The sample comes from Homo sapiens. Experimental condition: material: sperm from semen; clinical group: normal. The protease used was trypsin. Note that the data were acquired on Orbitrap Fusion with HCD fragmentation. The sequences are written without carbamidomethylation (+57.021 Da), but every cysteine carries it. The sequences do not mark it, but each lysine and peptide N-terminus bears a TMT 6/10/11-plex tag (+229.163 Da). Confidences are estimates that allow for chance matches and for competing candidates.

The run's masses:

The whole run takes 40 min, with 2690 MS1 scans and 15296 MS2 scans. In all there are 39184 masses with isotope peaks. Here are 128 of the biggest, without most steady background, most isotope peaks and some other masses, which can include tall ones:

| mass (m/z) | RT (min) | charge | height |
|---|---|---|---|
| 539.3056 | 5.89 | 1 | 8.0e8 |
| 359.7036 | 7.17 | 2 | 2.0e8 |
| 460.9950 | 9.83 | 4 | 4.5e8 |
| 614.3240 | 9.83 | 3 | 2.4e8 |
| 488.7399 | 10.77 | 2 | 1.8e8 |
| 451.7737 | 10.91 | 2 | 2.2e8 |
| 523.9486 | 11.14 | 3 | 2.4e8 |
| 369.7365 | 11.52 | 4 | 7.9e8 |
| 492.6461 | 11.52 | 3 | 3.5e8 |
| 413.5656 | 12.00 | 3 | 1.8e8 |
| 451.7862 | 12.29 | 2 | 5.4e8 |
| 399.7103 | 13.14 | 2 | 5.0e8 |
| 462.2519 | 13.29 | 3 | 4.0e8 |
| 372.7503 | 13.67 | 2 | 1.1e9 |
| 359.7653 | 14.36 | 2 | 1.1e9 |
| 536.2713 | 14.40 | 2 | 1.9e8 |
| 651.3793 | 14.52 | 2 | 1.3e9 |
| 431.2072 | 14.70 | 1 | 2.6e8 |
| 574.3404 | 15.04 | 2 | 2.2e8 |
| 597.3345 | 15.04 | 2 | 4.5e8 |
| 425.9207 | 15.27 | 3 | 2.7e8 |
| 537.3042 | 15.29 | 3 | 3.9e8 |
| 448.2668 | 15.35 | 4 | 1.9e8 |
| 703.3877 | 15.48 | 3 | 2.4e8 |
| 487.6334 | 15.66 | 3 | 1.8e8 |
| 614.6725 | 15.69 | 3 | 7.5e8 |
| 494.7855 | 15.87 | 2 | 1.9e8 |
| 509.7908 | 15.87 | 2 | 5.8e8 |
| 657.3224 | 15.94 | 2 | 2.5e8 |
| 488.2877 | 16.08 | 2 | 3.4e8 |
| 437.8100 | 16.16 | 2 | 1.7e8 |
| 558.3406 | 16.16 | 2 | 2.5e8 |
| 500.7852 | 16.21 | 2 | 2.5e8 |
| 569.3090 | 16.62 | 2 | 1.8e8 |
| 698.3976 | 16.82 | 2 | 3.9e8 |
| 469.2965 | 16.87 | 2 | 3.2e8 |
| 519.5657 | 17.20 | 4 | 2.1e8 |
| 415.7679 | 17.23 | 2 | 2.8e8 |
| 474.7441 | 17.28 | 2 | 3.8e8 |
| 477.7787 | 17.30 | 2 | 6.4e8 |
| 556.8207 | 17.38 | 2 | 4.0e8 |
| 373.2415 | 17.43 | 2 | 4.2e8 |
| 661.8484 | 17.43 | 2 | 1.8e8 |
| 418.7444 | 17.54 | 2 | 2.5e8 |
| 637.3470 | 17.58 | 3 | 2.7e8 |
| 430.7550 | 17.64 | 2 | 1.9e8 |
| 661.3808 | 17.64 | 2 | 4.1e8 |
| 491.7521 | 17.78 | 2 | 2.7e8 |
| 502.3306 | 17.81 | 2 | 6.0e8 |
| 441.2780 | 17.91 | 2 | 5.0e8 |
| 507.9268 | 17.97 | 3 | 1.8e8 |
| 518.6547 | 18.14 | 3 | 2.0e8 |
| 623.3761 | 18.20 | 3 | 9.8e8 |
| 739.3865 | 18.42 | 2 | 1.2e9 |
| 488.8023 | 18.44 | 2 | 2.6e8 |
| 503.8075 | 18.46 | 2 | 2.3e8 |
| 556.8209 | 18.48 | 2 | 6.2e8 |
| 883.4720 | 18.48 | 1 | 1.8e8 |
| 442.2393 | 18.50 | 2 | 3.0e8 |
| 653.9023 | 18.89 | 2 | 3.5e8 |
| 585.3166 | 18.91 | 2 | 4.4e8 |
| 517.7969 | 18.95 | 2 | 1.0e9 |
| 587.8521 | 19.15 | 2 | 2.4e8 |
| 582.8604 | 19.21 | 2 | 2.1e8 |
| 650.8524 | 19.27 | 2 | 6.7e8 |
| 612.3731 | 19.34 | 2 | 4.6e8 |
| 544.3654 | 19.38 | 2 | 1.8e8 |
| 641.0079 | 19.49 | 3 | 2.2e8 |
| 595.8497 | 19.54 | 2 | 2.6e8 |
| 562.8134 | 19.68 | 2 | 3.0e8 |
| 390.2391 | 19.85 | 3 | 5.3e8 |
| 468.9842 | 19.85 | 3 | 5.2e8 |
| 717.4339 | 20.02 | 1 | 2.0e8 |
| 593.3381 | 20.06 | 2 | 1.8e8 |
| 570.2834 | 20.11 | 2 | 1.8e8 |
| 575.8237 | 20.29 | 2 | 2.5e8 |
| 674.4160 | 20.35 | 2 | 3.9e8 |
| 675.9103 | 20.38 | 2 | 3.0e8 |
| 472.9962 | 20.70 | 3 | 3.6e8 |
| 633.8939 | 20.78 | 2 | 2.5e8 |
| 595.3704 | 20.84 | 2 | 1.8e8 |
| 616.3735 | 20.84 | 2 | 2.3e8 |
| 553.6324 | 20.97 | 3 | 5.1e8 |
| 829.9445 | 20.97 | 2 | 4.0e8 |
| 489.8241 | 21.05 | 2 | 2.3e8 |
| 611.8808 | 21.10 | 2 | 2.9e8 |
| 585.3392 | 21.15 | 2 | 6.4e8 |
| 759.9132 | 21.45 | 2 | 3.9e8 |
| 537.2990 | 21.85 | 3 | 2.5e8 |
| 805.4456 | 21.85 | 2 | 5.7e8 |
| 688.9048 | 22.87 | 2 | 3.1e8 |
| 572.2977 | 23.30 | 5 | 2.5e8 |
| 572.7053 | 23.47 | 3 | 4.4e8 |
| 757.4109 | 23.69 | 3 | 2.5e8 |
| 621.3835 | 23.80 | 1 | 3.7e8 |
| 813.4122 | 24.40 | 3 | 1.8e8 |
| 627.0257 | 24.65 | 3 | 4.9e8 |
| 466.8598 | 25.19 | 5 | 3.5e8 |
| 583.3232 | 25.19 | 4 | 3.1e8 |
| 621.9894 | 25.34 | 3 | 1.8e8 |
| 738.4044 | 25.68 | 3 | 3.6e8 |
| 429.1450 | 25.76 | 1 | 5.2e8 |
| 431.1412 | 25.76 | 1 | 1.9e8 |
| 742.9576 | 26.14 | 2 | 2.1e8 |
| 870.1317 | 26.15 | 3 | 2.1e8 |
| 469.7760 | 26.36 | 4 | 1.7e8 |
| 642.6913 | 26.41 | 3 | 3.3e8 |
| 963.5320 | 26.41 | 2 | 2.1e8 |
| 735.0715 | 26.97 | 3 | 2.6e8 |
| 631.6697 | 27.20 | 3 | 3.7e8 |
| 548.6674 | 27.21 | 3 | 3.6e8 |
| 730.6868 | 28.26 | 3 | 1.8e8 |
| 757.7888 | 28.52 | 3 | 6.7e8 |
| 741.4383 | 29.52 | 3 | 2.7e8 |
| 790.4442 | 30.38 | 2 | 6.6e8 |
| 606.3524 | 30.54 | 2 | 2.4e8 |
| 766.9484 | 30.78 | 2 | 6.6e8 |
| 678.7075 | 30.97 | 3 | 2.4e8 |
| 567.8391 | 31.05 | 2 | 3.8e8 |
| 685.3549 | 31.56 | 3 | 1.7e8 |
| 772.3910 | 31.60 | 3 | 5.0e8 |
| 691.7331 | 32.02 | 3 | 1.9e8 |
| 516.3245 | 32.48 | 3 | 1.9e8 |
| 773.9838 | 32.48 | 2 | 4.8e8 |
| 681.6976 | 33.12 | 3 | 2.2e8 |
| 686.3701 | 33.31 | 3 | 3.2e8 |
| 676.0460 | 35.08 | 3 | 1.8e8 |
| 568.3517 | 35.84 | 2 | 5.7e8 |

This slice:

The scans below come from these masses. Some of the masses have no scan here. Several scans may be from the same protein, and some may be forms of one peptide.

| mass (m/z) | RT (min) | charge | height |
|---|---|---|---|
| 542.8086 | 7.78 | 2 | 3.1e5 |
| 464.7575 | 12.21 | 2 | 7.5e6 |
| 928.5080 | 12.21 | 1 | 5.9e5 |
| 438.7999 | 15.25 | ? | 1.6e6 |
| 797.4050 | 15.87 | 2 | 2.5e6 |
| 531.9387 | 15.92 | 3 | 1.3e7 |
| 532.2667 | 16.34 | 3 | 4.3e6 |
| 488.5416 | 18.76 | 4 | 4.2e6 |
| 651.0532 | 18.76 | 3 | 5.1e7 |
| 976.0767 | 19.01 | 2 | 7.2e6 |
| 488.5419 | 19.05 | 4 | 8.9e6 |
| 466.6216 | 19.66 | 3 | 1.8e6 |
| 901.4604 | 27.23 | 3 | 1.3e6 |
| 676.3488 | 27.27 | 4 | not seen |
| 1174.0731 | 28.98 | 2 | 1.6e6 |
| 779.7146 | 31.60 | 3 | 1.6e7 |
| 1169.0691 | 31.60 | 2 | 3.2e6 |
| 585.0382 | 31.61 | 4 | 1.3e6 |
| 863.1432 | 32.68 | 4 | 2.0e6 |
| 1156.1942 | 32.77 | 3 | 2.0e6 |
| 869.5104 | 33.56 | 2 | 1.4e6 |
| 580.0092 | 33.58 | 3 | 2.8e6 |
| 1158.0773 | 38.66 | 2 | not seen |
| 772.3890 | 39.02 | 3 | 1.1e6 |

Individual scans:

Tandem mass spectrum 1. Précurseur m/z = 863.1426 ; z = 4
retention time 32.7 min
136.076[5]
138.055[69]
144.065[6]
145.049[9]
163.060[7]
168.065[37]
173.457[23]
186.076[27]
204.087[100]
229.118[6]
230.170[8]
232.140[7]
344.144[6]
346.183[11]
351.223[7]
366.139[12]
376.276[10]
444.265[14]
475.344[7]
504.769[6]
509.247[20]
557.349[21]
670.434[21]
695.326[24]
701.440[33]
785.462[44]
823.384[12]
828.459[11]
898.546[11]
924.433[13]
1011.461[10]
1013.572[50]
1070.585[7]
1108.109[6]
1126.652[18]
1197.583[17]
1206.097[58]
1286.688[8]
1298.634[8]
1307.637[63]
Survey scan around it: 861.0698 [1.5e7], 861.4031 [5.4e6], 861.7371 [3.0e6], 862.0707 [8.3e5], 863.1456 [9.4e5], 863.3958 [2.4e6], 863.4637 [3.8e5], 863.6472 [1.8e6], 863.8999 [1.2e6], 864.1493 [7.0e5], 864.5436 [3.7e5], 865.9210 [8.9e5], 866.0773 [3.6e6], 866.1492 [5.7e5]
Assigned peaks:
ion	m/z
y2	232.140
y3	346.183
y4	509.247
y5	695.326
y6	823.384
y7	924.433
y8	1011.461
b2	444.265
b3	557.349
b4	670.434
b5	785.462
b6	898.546
b7	1013.572
b8	1126.652
b9	1286.688
HexNAc fragment	138.055
HexNAc fragment	144.065
HexNAc-2H2O	168.065
HexNAc-H2O	186.076
HexNAc	204.087
HexHexNAc	366.139
Y0^2	1206.097
Y1^2	1307.637
int. DL	229.118
int. DLD	344.144
imm(Y)	136.076
tag ion	230.170
Candidates:
  VDLIDLDLCNSTQWYNGR with an N-glycan of about 1038 Da, composition not settled	fairly confident, 90%
Protein: Acrosin (ACR, P10323)

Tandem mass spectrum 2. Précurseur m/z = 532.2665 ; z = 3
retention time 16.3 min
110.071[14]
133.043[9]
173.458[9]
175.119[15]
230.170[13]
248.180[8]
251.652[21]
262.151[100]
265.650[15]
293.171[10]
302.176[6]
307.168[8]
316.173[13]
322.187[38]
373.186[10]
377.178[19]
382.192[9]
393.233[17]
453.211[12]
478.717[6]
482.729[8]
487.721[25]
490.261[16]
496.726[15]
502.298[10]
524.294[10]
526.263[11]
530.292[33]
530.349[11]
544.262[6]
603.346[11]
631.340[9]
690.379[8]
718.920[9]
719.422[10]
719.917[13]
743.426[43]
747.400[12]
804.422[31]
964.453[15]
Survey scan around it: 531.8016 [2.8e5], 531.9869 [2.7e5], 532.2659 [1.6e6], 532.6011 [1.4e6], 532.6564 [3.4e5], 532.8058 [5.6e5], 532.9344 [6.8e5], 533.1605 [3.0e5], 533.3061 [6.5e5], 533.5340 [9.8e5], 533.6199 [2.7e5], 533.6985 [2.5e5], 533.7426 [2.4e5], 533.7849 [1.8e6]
Assigned peaks:
ion	m/z
y1	175.119
y2	262.151
y3	377.178
y4	490.261
y5	603.346
y5^2	302.176
y6	690.379
y7	747.400
y8	804.422
y9	964.453
y9^2	482.729
b1	393.233
b2	530.292
b2^2	265.650
b3	631.340
b3^2	316.173
b6^2	453.211
b7^2	496.726
y5-H2O^2	293.171
b3-H2O^2	307.168
b7-H2O^2	487.721
b8-H2O^2	544.262
a2	502.298
prec-H2O^3	526.263
imm(H)	110.071
imm(C(cam))	133.043
tag ion	230.170
Candidates:
  YHTCGGSLLN(+0.98)SR	confident, 99%
Protein: Acrosin (ACR, P10323)

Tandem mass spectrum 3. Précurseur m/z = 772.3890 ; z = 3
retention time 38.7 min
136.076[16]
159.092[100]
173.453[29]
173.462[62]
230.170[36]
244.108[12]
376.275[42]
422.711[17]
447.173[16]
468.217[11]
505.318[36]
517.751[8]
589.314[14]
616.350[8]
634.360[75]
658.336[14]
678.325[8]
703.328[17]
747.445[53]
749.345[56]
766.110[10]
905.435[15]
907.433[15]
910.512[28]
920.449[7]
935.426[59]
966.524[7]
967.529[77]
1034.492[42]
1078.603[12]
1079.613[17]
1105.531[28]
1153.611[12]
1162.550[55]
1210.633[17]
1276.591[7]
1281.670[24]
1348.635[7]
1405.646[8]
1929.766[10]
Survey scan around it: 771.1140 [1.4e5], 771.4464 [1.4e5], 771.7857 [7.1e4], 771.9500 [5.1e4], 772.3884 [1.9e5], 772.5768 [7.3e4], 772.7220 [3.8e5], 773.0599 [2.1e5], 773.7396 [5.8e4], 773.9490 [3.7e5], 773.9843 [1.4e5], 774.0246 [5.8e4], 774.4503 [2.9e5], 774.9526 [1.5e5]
Assigned peaks:
ion	m/z
y1	376.275
y2	505.318
y3	634.360
y4	747.445
y5	910.512
y6	967.529
y7	1153.611
y8	1210.633
y9	1281.670
b4	589.314
b5	749.345
b6	935.426
b7	1034.492
b8	1105.531
b9	1162.550
b10	1348.635
b11	1405.646
y3-H2O	616.350
a6	907.433
int. GW	244.108
imm(Y)	136.076
imm(W)	159.092
tag ion	230.170
Candidates:
  GSQSCWVAGWGYIEEK	confident, 99%
Protein: Acrosin (ACR, P10323)

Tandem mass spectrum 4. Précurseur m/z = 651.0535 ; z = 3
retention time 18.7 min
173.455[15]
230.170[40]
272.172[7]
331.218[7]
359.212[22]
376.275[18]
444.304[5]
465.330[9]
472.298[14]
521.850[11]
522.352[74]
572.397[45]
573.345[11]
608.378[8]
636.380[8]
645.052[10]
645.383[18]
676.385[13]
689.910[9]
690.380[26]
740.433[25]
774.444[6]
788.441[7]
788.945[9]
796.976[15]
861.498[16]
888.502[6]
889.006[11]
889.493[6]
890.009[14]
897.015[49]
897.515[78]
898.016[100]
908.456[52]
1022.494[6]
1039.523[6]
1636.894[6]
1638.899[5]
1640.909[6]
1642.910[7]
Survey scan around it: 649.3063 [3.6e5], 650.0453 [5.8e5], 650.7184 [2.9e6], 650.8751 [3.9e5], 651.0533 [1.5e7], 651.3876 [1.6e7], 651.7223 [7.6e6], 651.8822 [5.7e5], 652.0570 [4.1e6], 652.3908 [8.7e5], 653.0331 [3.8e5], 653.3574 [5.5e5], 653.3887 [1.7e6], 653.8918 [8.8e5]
Assigned peaks:
ion	m/z
y1	376.275
y3	572.397
y4^2	465.330
y5^2	522.352
y7^2	608.378
y8^2	689.910
y9^2	740.433
y10^2	796.976
b1	359.212
b2	472.298
b3	573.345
b6	908.456
b7	1022.494
b8^2	690.380
b10^2	788.441
a1	331.218
a2	444.304
prec-H2O^3	645.052
prec-NH3^3	645.383
tag ion	230.170
b10^2+i	788.945
Candidates:
  EITYGN(+0.98)NKPVK	confident, 98%
Protein: Acrosin (ACR, P10323)

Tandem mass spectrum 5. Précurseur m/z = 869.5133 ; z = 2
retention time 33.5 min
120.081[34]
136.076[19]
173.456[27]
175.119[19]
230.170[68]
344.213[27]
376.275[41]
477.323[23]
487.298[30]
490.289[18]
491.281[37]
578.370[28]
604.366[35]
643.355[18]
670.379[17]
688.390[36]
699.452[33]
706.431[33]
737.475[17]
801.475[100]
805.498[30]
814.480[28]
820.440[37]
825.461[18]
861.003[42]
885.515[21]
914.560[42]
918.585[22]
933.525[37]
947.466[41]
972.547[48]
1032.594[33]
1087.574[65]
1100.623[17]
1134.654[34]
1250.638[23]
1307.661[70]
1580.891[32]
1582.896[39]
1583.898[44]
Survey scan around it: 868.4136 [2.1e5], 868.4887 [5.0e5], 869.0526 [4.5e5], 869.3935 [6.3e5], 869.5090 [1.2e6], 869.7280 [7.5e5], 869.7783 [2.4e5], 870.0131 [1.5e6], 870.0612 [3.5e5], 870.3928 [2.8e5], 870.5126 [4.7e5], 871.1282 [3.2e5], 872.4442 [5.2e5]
Assigned peaks:
ion	m/z
y1	376.275
y2	477.323
y3	578.370
y4	706.431
y5	805.498
y6	918.585
y8	1134.654
b1	344.213
b2	491.281
b3	604.366
b5	820.440
b6	933.525
b7	1032.594
prec-NH3^2	861.003
imm(F)	120.081
tag ion	230.170
Candidates:
  NFLSELVQTTK	confident, 99%
Protein: Regulator of G-protein signaling 22 (RGS22, Q8NE09)

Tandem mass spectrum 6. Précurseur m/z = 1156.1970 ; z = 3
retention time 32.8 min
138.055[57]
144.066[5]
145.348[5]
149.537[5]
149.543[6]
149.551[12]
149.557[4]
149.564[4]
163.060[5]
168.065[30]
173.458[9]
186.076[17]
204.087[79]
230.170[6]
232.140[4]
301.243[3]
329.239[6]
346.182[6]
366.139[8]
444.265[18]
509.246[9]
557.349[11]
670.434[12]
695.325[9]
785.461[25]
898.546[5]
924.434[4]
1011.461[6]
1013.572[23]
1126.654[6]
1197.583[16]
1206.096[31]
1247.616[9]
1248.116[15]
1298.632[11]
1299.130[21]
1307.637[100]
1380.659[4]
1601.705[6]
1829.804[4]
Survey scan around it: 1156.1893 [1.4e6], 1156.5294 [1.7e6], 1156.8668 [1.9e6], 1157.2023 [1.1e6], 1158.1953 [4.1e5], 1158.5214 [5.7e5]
Assigned peaks:
ion	m/z
y2	232.140
y3	346.182
y4	509.246
y5	695.325
y7	924.434
y8	1011.461
b1	329.239
b2	444.265
b3	557.349
b4	670.434
b5	785.461
b6	898.546
b7	1013.572
b8	1126.654
a1	301.243
HexNAc fragment	138.055
HexNAc fragment	144.066
HexNAc-2H2O	168.065
HexNAc-H2O	186.076
HexNAc	204.087
HexHexNAc	366.139
Y0^2	1206.096
Y1^2	1307.637
tag ion	230.170
Candidates:
  VDLIDLDLCNSTQWYNGR with an N-glycan of about 1054 Da, composition not settled, taking the precursor as the M+1 isotope peak	fairly confident, 90%
Protein: Acrosin (ACR, P10323)

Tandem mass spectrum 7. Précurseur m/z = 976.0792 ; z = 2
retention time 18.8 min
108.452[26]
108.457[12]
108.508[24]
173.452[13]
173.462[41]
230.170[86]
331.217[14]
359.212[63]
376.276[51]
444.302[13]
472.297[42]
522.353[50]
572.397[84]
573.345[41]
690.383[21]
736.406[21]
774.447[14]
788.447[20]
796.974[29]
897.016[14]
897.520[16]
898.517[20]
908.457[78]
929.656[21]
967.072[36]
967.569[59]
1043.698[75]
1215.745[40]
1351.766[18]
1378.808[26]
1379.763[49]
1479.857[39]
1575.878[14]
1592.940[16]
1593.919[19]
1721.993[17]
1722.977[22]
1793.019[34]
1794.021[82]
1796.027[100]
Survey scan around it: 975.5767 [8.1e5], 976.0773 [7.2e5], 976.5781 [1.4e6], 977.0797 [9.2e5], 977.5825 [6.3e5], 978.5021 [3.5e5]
Same neutral mass as scan 4, at another charge and at about the same time. Shared peaks include that scan's b3, b6, b8^2, b10^2, y1, y3, y5^2 and y10^2.
Assigned peaks:
ion	m/z
y1	376.276
y3	572.397
y4	929.656
y5	1043.698
y5^2	522.353
y7	1215.745
y8	1378.808
y9	1479.857
y10	1592.940
y10^2	796.974
b1	359.212
b2	472.297
b3	573.345
b4	736.406
b6	908.457
b8	1379.763
b8^2	690.383
b10	1575.878
b10^2	788.447
a1	331.217
a2	444.302
a8	1351.766
prec-H2O^2	967.072
prec-NH3^2	967.569
tag ion	230.170
Candidates:
  EITYGN(+0.98)NKPVK	confident, 99%
Protein: Acrosin (ACR, P10323)

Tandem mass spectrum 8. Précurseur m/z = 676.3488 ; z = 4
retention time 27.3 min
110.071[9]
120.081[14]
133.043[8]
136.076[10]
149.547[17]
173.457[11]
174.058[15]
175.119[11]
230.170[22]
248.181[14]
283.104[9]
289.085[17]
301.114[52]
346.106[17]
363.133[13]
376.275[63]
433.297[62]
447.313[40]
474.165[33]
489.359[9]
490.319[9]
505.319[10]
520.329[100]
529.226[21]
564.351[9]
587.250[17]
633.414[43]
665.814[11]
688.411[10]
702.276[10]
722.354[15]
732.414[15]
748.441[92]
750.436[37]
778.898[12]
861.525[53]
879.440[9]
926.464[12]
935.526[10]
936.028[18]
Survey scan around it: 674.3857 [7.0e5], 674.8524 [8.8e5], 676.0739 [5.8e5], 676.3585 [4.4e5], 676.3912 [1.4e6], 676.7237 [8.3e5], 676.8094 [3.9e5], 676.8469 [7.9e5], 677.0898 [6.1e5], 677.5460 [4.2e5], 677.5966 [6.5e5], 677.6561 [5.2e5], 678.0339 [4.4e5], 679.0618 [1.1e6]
Assigned peaks:
ion	m/z
y1	376.275
y2	490.319
y4	750.436
imm(F)	120.081
imm(C(cam))	133.043
imm(Y)	136.076
tag ion	230.170
Candidates:
  QSQQTVSTFSLPCCVPYNK	tentative, 60%
Protein: Regulator of G-protein signaling 22 (RGS22, Q8NE09), if the peptide is right

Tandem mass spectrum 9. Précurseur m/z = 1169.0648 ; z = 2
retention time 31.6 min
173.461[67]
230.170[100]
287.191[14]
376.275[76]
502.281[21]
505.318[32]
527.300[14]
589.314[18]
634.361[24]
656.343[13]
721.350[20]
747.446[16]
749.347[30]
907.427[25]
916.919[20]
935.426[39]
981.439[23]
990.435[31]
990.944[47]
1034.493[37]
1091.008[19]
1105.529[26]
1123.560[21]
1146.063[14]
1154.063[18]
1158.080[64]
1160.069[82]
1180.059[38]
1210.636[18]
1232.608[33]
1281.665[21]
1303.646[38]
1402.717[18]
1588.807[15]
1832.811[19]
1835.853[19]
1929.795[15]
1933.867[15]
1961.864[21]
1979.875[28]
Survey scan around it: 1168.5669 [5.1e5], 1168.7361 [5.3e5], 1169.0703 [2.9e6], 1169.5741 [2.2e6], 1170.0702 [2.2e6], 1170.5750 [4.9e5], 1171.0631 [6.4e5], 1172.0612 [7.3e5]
Compared with scan 3, the neutral mass is about 21.97 Da heavier. Recurring here: that scan's b4, b5, b6, b7, b8, y1 and y2. Moved by the same mass: that scan's y3 to 656.343, y8 to 1232.608, y9 to 1303.646.
Assigned peaks:
ion	m/z
y1	376.275
y2	505.318
y3	656.343
y8	1232.608
y9	1303.646
y10	1402.717
y11	1588.807
y13	1835.853
b1	287.191
b3	502.281
b4	589.314
b5	749.347
b6	935.426
b7	1034.493
b8	1105.529
b14	1832.811
b15	1961.864
a5	721.350
a6	907.427
a15	1933.867
prec-H2O^2	1160.069
tag ion	230.170
Candidates:
  GSQSCWVAGWGYIEEK and a sodium ion in place of a proton (+21.982 Da), position not fixed by the fragments	fairly confident, 90%
Protein: Acrosin (ACR, P10323)

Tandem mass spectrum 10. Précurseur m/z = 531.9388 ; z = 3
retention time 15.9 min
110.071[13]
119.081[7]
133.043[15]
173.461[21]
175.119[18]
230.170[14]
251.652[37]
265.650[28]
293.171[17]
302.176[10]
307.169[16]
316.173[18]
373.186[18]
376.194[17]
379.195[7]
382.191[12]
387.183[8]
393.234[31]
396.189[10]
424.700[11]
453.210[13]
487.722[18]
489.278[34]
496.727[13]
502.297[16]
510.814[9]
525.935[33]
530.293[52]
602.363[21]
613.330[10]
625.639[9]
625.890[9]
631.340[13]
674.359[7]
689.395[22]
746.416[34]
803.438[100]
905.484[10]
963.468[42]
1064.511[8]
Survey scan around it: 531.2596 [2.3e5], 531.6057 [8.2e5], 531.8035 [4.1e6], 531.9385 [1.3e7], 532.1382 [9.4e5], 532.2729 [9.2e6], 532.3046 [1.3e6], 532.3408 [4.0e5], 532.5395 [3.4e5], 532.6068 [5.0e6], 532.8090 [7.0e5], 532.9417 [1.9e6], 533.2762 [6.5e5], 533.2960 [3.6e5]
Compared with scan 2, the neutral mass is about 0.98 Da lighter. Shared peaks include scan 2's b1, b2, b2^2, b3, b3^2, b6^2, b7^2 and y1. Shifted by that mass: scan 2's y3 to 376.194, y4 to 489.278, y5 to 602.363, y6 to 689.395, y7 to 746.416.
Assigned peaks:
ion	m/z
y1	175.119
y3	376.194
y4	489.278
y5	602.363
y6	689.395
y7	746.416
y8	803.438
y9	963.468
y10	1064.511
b1	393.234
b2	530.293
b2^2	265.650
b3	631.340
b3^2	316.173
b4^2	396.189
b5^2	424.700
b6^2	453.210
b7^2	496.727
y5-NH3^2	293.171
b3-H2O	613.330
b3-H2O^2	307.169
b4-H2O^2	387.183
b7-H2O^2	487.722
a2	502.297
prec-H2O^3	525.935
imm(H)	110.071
imm(C(cam))	133.043
tag ion	230.170
Candidates:
  YHTCGGSLLNSR	confident, 99%
Protein: Acrosin (ACR, P10323)

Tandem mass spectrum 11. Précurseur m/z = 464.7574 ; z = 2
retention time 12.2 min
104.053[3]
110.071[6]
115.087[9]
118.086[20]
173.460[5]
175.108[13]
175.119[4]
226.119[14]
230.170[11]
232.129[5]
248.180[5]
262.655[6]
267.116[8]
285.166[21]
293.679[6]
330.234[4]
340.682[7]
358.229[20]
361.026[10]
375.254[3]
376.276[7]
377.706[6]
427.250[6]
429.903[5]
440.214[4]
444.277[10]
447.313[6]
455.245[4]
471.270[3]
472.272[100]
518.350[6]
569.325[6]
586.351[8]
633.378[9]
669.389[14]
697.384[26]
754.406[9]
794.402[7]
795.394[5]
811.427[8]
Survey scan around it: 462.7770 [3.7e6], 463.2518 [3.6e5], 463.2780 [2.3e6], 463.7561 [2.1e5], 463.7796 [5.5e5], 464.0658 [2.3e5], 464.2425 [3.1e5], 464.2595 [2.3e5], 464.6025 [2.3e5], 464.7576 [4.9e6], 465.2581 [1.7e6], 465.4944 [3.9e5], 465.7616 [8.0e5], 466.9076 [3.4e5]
Assigned peaks:
ion	m/z
y1	118.086
y2	175.108
y3	232.129
b1	358.229
b2	472.272
b3	569.325
b4	697.384
b5	754.406
b6	811.427
y5-NH3	440.214
b2-NH3	455.245
b6-NH3	794.402
a1	330.234
a2	444.277
a4	669.389
int. PQ	226.119
tag ion	230.170
Candidates:
  QNPQGGV	confident, 99%
Protein: Acrosin (ACR, P10323)

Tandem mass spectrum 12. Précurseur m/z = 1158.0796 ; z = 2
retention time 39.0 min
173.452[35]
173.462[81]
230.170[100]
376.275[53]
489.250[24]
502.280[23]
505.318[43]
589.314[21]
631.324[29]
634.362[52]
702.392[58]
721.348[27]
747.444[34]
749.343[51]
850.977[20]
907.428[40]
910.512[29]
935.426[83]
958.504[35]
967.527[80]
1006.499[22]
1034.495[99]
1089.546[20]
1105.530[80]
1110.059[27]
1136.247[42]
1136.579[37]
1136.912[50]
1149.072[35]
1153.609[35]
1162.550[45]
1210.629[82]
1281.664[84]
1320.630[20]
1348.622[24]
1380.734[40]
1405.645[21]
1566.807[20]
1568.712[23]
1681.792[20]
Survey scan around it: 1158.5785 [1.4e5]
Same neutral mass as scan 3, at another charge and at about the same time. The peaks in common include scan 3's y2, y3, y4, y5, y6, y7, y8 and y9.
Assigned peaks:
ion	m/z
y1	376.275
y2	505.318
y3	634.362
y4	747.444
y5	910.512
y6	967.527
y7	1153.609
y8	1210.629
y9	1281.664
y10	1380.734
y11	1566.807
b3	502.280
b4	589.314
b5	749.343
b6	935.426
b7	1034.495
b8	1105.530
b9	1162.550
b10	1348.622
b11	1405.645
b12	1568.712
b13	1681.792
y7-NH3	1136.579
a5	721.348
a6	907.428
a7	1006.499
a10	1320.630
prec-H2O^2	1149.072
tag ion	230.170
Candidates:
  GSQSCWVAGWGYIEEK	confident, 99%
Protein: Acrosin (ACR, P10323)

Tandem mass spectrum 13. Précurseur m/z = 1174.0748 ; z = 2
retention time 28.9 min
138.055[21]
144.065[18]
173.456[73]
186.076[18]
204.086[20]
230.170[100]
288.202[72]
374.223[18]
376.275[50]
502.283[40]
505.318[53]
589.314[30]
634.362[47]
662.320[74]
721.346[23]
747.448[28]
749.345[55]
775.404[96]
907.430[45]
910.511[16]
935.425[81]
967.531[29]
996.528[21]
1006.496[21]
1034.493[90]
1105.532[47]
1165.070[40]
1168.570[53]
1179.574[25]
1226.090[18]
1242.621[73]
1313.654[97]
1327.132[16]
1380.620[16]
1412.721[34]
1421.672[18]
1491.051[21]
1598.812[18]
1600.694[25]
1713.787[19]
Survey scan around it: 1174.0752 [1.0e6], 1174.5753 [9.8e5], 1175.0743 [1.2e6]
Compared with scan 3, this peptide measures about 31.99 Da heavier. The peaks in common include that scan's b7, b8, y1, y2, y3, y4, y5 and y6. Shifted by that mass: scan 3's b10 to 1380.620, y8 to 1242.621, y9 to 1313.654.
Assigned peaks:
ion	m/z
y1	376.275
y2	505.318
y3	634.362
y4	747.448
y5	910.511
y6	967.531
y8	1242.621
y9	1313.654
y10	1412.721
y11	1598.812
b2	374.223
b3	502.283
b4	589.314
b5	749.345
b6	935.425
b7	1034.493
b8	1105.532
b10	1380.620
b12	1600.694
b13	1713.787
y7-NH3	1168.570
a5	721.346
a6	907.430
a7	1006.496
prec-H2O^2	1165.070
tag ion	230.170
Candidates:
  GSQSCWVAGW(+31.99)GYIEEK	fairly confident, 90%
Protein: Acrosin (ACR, P10323)

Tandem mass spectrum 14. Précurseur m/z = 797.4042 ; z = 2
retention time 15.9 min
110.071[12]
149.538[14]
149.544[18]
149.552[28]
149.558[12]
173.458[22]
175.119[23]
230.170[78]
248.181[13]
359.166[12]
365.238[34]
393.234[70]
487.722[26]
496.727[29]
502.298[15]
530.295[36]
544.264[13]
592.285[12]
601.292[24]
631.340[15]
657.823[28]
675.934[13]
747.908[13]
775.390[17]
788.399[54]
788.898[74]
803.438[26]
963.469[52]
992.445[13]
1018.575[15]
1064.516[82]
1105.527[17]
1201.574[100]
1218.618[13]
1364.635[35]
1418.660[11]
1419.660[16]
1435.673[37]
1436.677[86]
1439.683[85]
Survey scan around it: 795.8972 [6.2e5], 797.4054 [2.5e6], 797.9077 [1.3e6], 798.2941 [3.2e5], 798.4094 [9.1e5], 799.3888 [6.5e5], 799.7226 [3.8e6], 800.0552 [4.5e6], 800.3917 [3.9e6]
The same neutral mass as scan 10, in a different charge state and at about the same time. The peaks in common include scan 10's b1, b2, b3, b7^2, y1, y8, y9 and y10.
Assigned peaks:
ion	m/z
y1	175.119
y8	803.438
y9	963.469
y10	1064.516
y11	1201.574
y11^2	601.292
b1	393.234
b2	530.295
b3	631.340
b7	992.445
b7^2	496.727
b8	1105.527
b9	1218.618
y3-NH3	359.166
y11-H2O^2	592.285
b7-H2O^2	487.722
b8-H2O^2	544.264
b10-H2O^2	657.823
a1	365.238
a2	502.298
prec-H2O^2	788.399
prec-NH3^2	788.898
imm(H)	110.071
tag ion	230.170
Candidates:
  YHTCGGSLLNSR	confident, 99%
Protein: Acrosin (ACR, P10323)

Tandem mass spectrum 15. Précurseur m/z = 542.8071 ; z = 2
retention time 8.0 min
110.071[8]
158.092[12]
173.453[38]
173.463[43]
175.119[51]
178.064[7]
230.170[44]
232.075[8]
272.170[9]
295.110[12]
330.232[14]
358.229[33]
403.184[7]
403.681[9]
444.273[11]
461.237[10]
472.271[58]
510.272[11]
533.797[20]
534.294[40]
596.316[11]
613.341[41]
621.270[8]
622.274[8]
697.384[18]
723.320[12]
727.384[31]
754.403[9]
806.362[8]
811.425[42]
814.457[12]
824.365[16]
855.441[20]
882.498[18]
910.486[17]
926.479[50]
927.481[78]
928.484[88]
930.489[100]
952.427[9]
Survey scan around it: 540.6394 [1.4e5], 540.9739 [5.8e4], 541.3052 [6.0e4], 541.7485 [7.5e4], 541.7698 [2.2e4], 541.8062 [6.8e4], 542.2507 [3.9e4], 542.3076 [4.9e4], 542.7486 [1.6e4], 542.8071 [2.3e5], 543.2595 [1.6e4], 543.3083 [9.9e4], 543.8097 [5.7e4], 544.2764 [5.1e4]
Relative to scan 11, the neutral mass is about 156.10 Da heavier. The peaks in common include scan 11's b1, b2, b4, b5 and b6.
Assigned peaks:
ion	m/z
y1	175.119
y6	613.341
y7	727.384
b1	358.229
b2	472.271
b4	697.384
b5	754.403
b6	811.425
b7	910.486
y1-NH3	158.092
y6-NH3	596.316
a1	330.232
a2	444.273
a7	882.498
prec-H2O^2	533.797
prec-NH3^2	534.294
tag ion	230.170
Candidates:
  QNPQGGVR	confident, 99%
Protein: Acrosin (ACR, P10323)

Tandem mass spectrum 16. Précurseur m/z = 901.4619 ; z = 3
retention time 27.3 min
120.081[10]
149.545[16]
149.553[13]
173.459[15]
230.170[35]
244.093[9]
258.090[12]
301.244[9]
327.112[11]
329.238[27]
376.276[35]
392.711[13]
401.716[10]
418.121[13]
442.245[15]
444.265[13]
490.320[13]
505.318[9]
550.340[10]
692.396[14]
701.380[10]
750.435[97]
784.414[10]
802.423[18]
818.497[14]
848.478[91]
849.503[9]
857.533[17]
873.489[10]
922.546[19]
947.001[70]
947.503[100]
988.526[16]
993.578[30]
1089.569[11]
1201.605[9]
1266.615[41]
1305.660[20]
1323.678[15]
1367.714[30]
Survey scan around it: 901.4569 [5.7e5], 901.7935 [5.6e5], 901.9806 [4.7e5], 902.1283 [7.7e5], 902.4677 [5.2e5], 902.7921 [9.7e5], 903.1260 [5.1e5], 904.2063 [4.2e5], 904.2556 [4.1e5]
Assigned peaks:
ion	m/z
y1	376.276
y2	490.320
y4	750.435
y5	849.503
y8	1266.615
b4	701.380
b5	802.423
b7	988.526
b8	1089.569
b10	1323.678
b5-H2O	784.414
b10-H2O	1305.660
int. PCC	418.121
imm(F)	120.081
tag ion	230.170
Candidates:
  QSQQTVSTFSLPCCVPYNK	confident, 99%
Protein: Regulator of G-protein signaling 22 (RGS22, Q8NE09)

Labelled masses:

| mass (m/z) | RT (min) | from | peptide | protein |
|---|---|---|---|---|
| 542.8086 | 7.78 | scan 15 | QNPQGGVR | ACR |
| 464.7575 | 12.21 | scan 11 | QNPQGGV | ACR |
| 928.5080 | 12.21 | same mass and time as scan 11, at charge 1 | QNPQGGV | ACR |
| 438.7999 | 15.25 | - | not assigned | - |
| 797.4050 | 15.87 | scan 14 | YHTCGGSLLNSR | ACR |
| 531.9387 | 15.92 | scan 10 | YHTCGGSLLNSR | ACR |
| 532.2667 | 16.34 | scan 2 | YHTCGGSLLN(+0.98)SR | ACR |
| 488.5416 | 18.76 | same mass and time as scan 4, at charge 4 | EITYGN(+0.98)NKPVK | ACR |
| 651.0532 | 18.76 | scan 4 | EITYGN(+0.98)NKPVK | ACR |
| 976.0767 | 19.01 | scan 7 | EITYGN(+0.98)NKPVK | ACR |
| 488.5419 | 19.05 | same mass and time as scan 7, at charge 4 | EITYGN(+0.98)NKPVK | ACR |
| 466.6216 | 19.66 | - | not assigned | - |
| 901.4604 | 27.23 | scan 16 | QSQQTVSTFSLPCCVPYNK | RGS22 |
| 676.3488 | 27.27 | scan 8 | QSQQTVSTFSLPCCVPYNK (uncertain) | RGS22, if the peptide is right |
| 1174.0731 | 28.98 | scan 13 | GSQSCWVAGW(+31.99)GYIEEK | ACR |
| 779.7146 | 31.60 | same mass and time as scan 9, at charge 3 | GSQSCWVAGWGYIEEK, carrying a sodium ion in place of a proton (+21.982 Da) at an undetermined site | ACR |
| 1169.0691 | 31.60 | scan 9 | GSQSCWVAGWGYIEEK plus a sodium ion in place of a proton (+21.982 Da), site not determined | ACR |
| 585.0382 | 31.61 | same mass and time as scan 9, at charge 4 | GSQSCWVAGWGYIEEK and a sodium ion in place of a proton (+21.982 Da), position not fixed by the fragments | ACR |
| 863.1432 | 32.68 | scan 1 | VDLIDLDLCNSTQWYNGR carrying about 1038 Da of N-glycan of unsettled composition | ACR |
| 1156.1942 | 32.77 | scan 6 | VDLIDLDLCNSTQWYNGR with an N-glycan of about 1054 Da, composition not settled, taking the precursor as the M+1 isotope peak | ACR |
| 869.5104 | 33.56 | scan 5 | NFLSELVQTTK | RGS22 |
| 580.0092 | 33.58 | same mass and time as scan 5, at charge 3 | NFLSELVQTTK | RGS22 |
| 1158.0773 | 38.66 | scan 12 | GSQSCWVAGWGYIEEK | ACR |
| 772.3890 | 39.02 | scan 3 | GSQSCWVAGWGYIEEK | ACR |

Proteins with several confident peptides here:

- Scans 1, 2, 3, 4, 6, 7, 9, 10, 11, 12, 13, 14 and 15: 6 peptides of Acrosin (ACR, P10323). These scans cover residues 35-42, 70-81, 107-117, 173-188 and 201-218 of its 421 residues.
- Scans 5 and 16: 2 peptides of Regulator of G-protein signaling 22 (RGS22, Q8NE09). These scans cover residues 213-231 and 364-374 of its 1264 residues. Scan 8 may belong here too.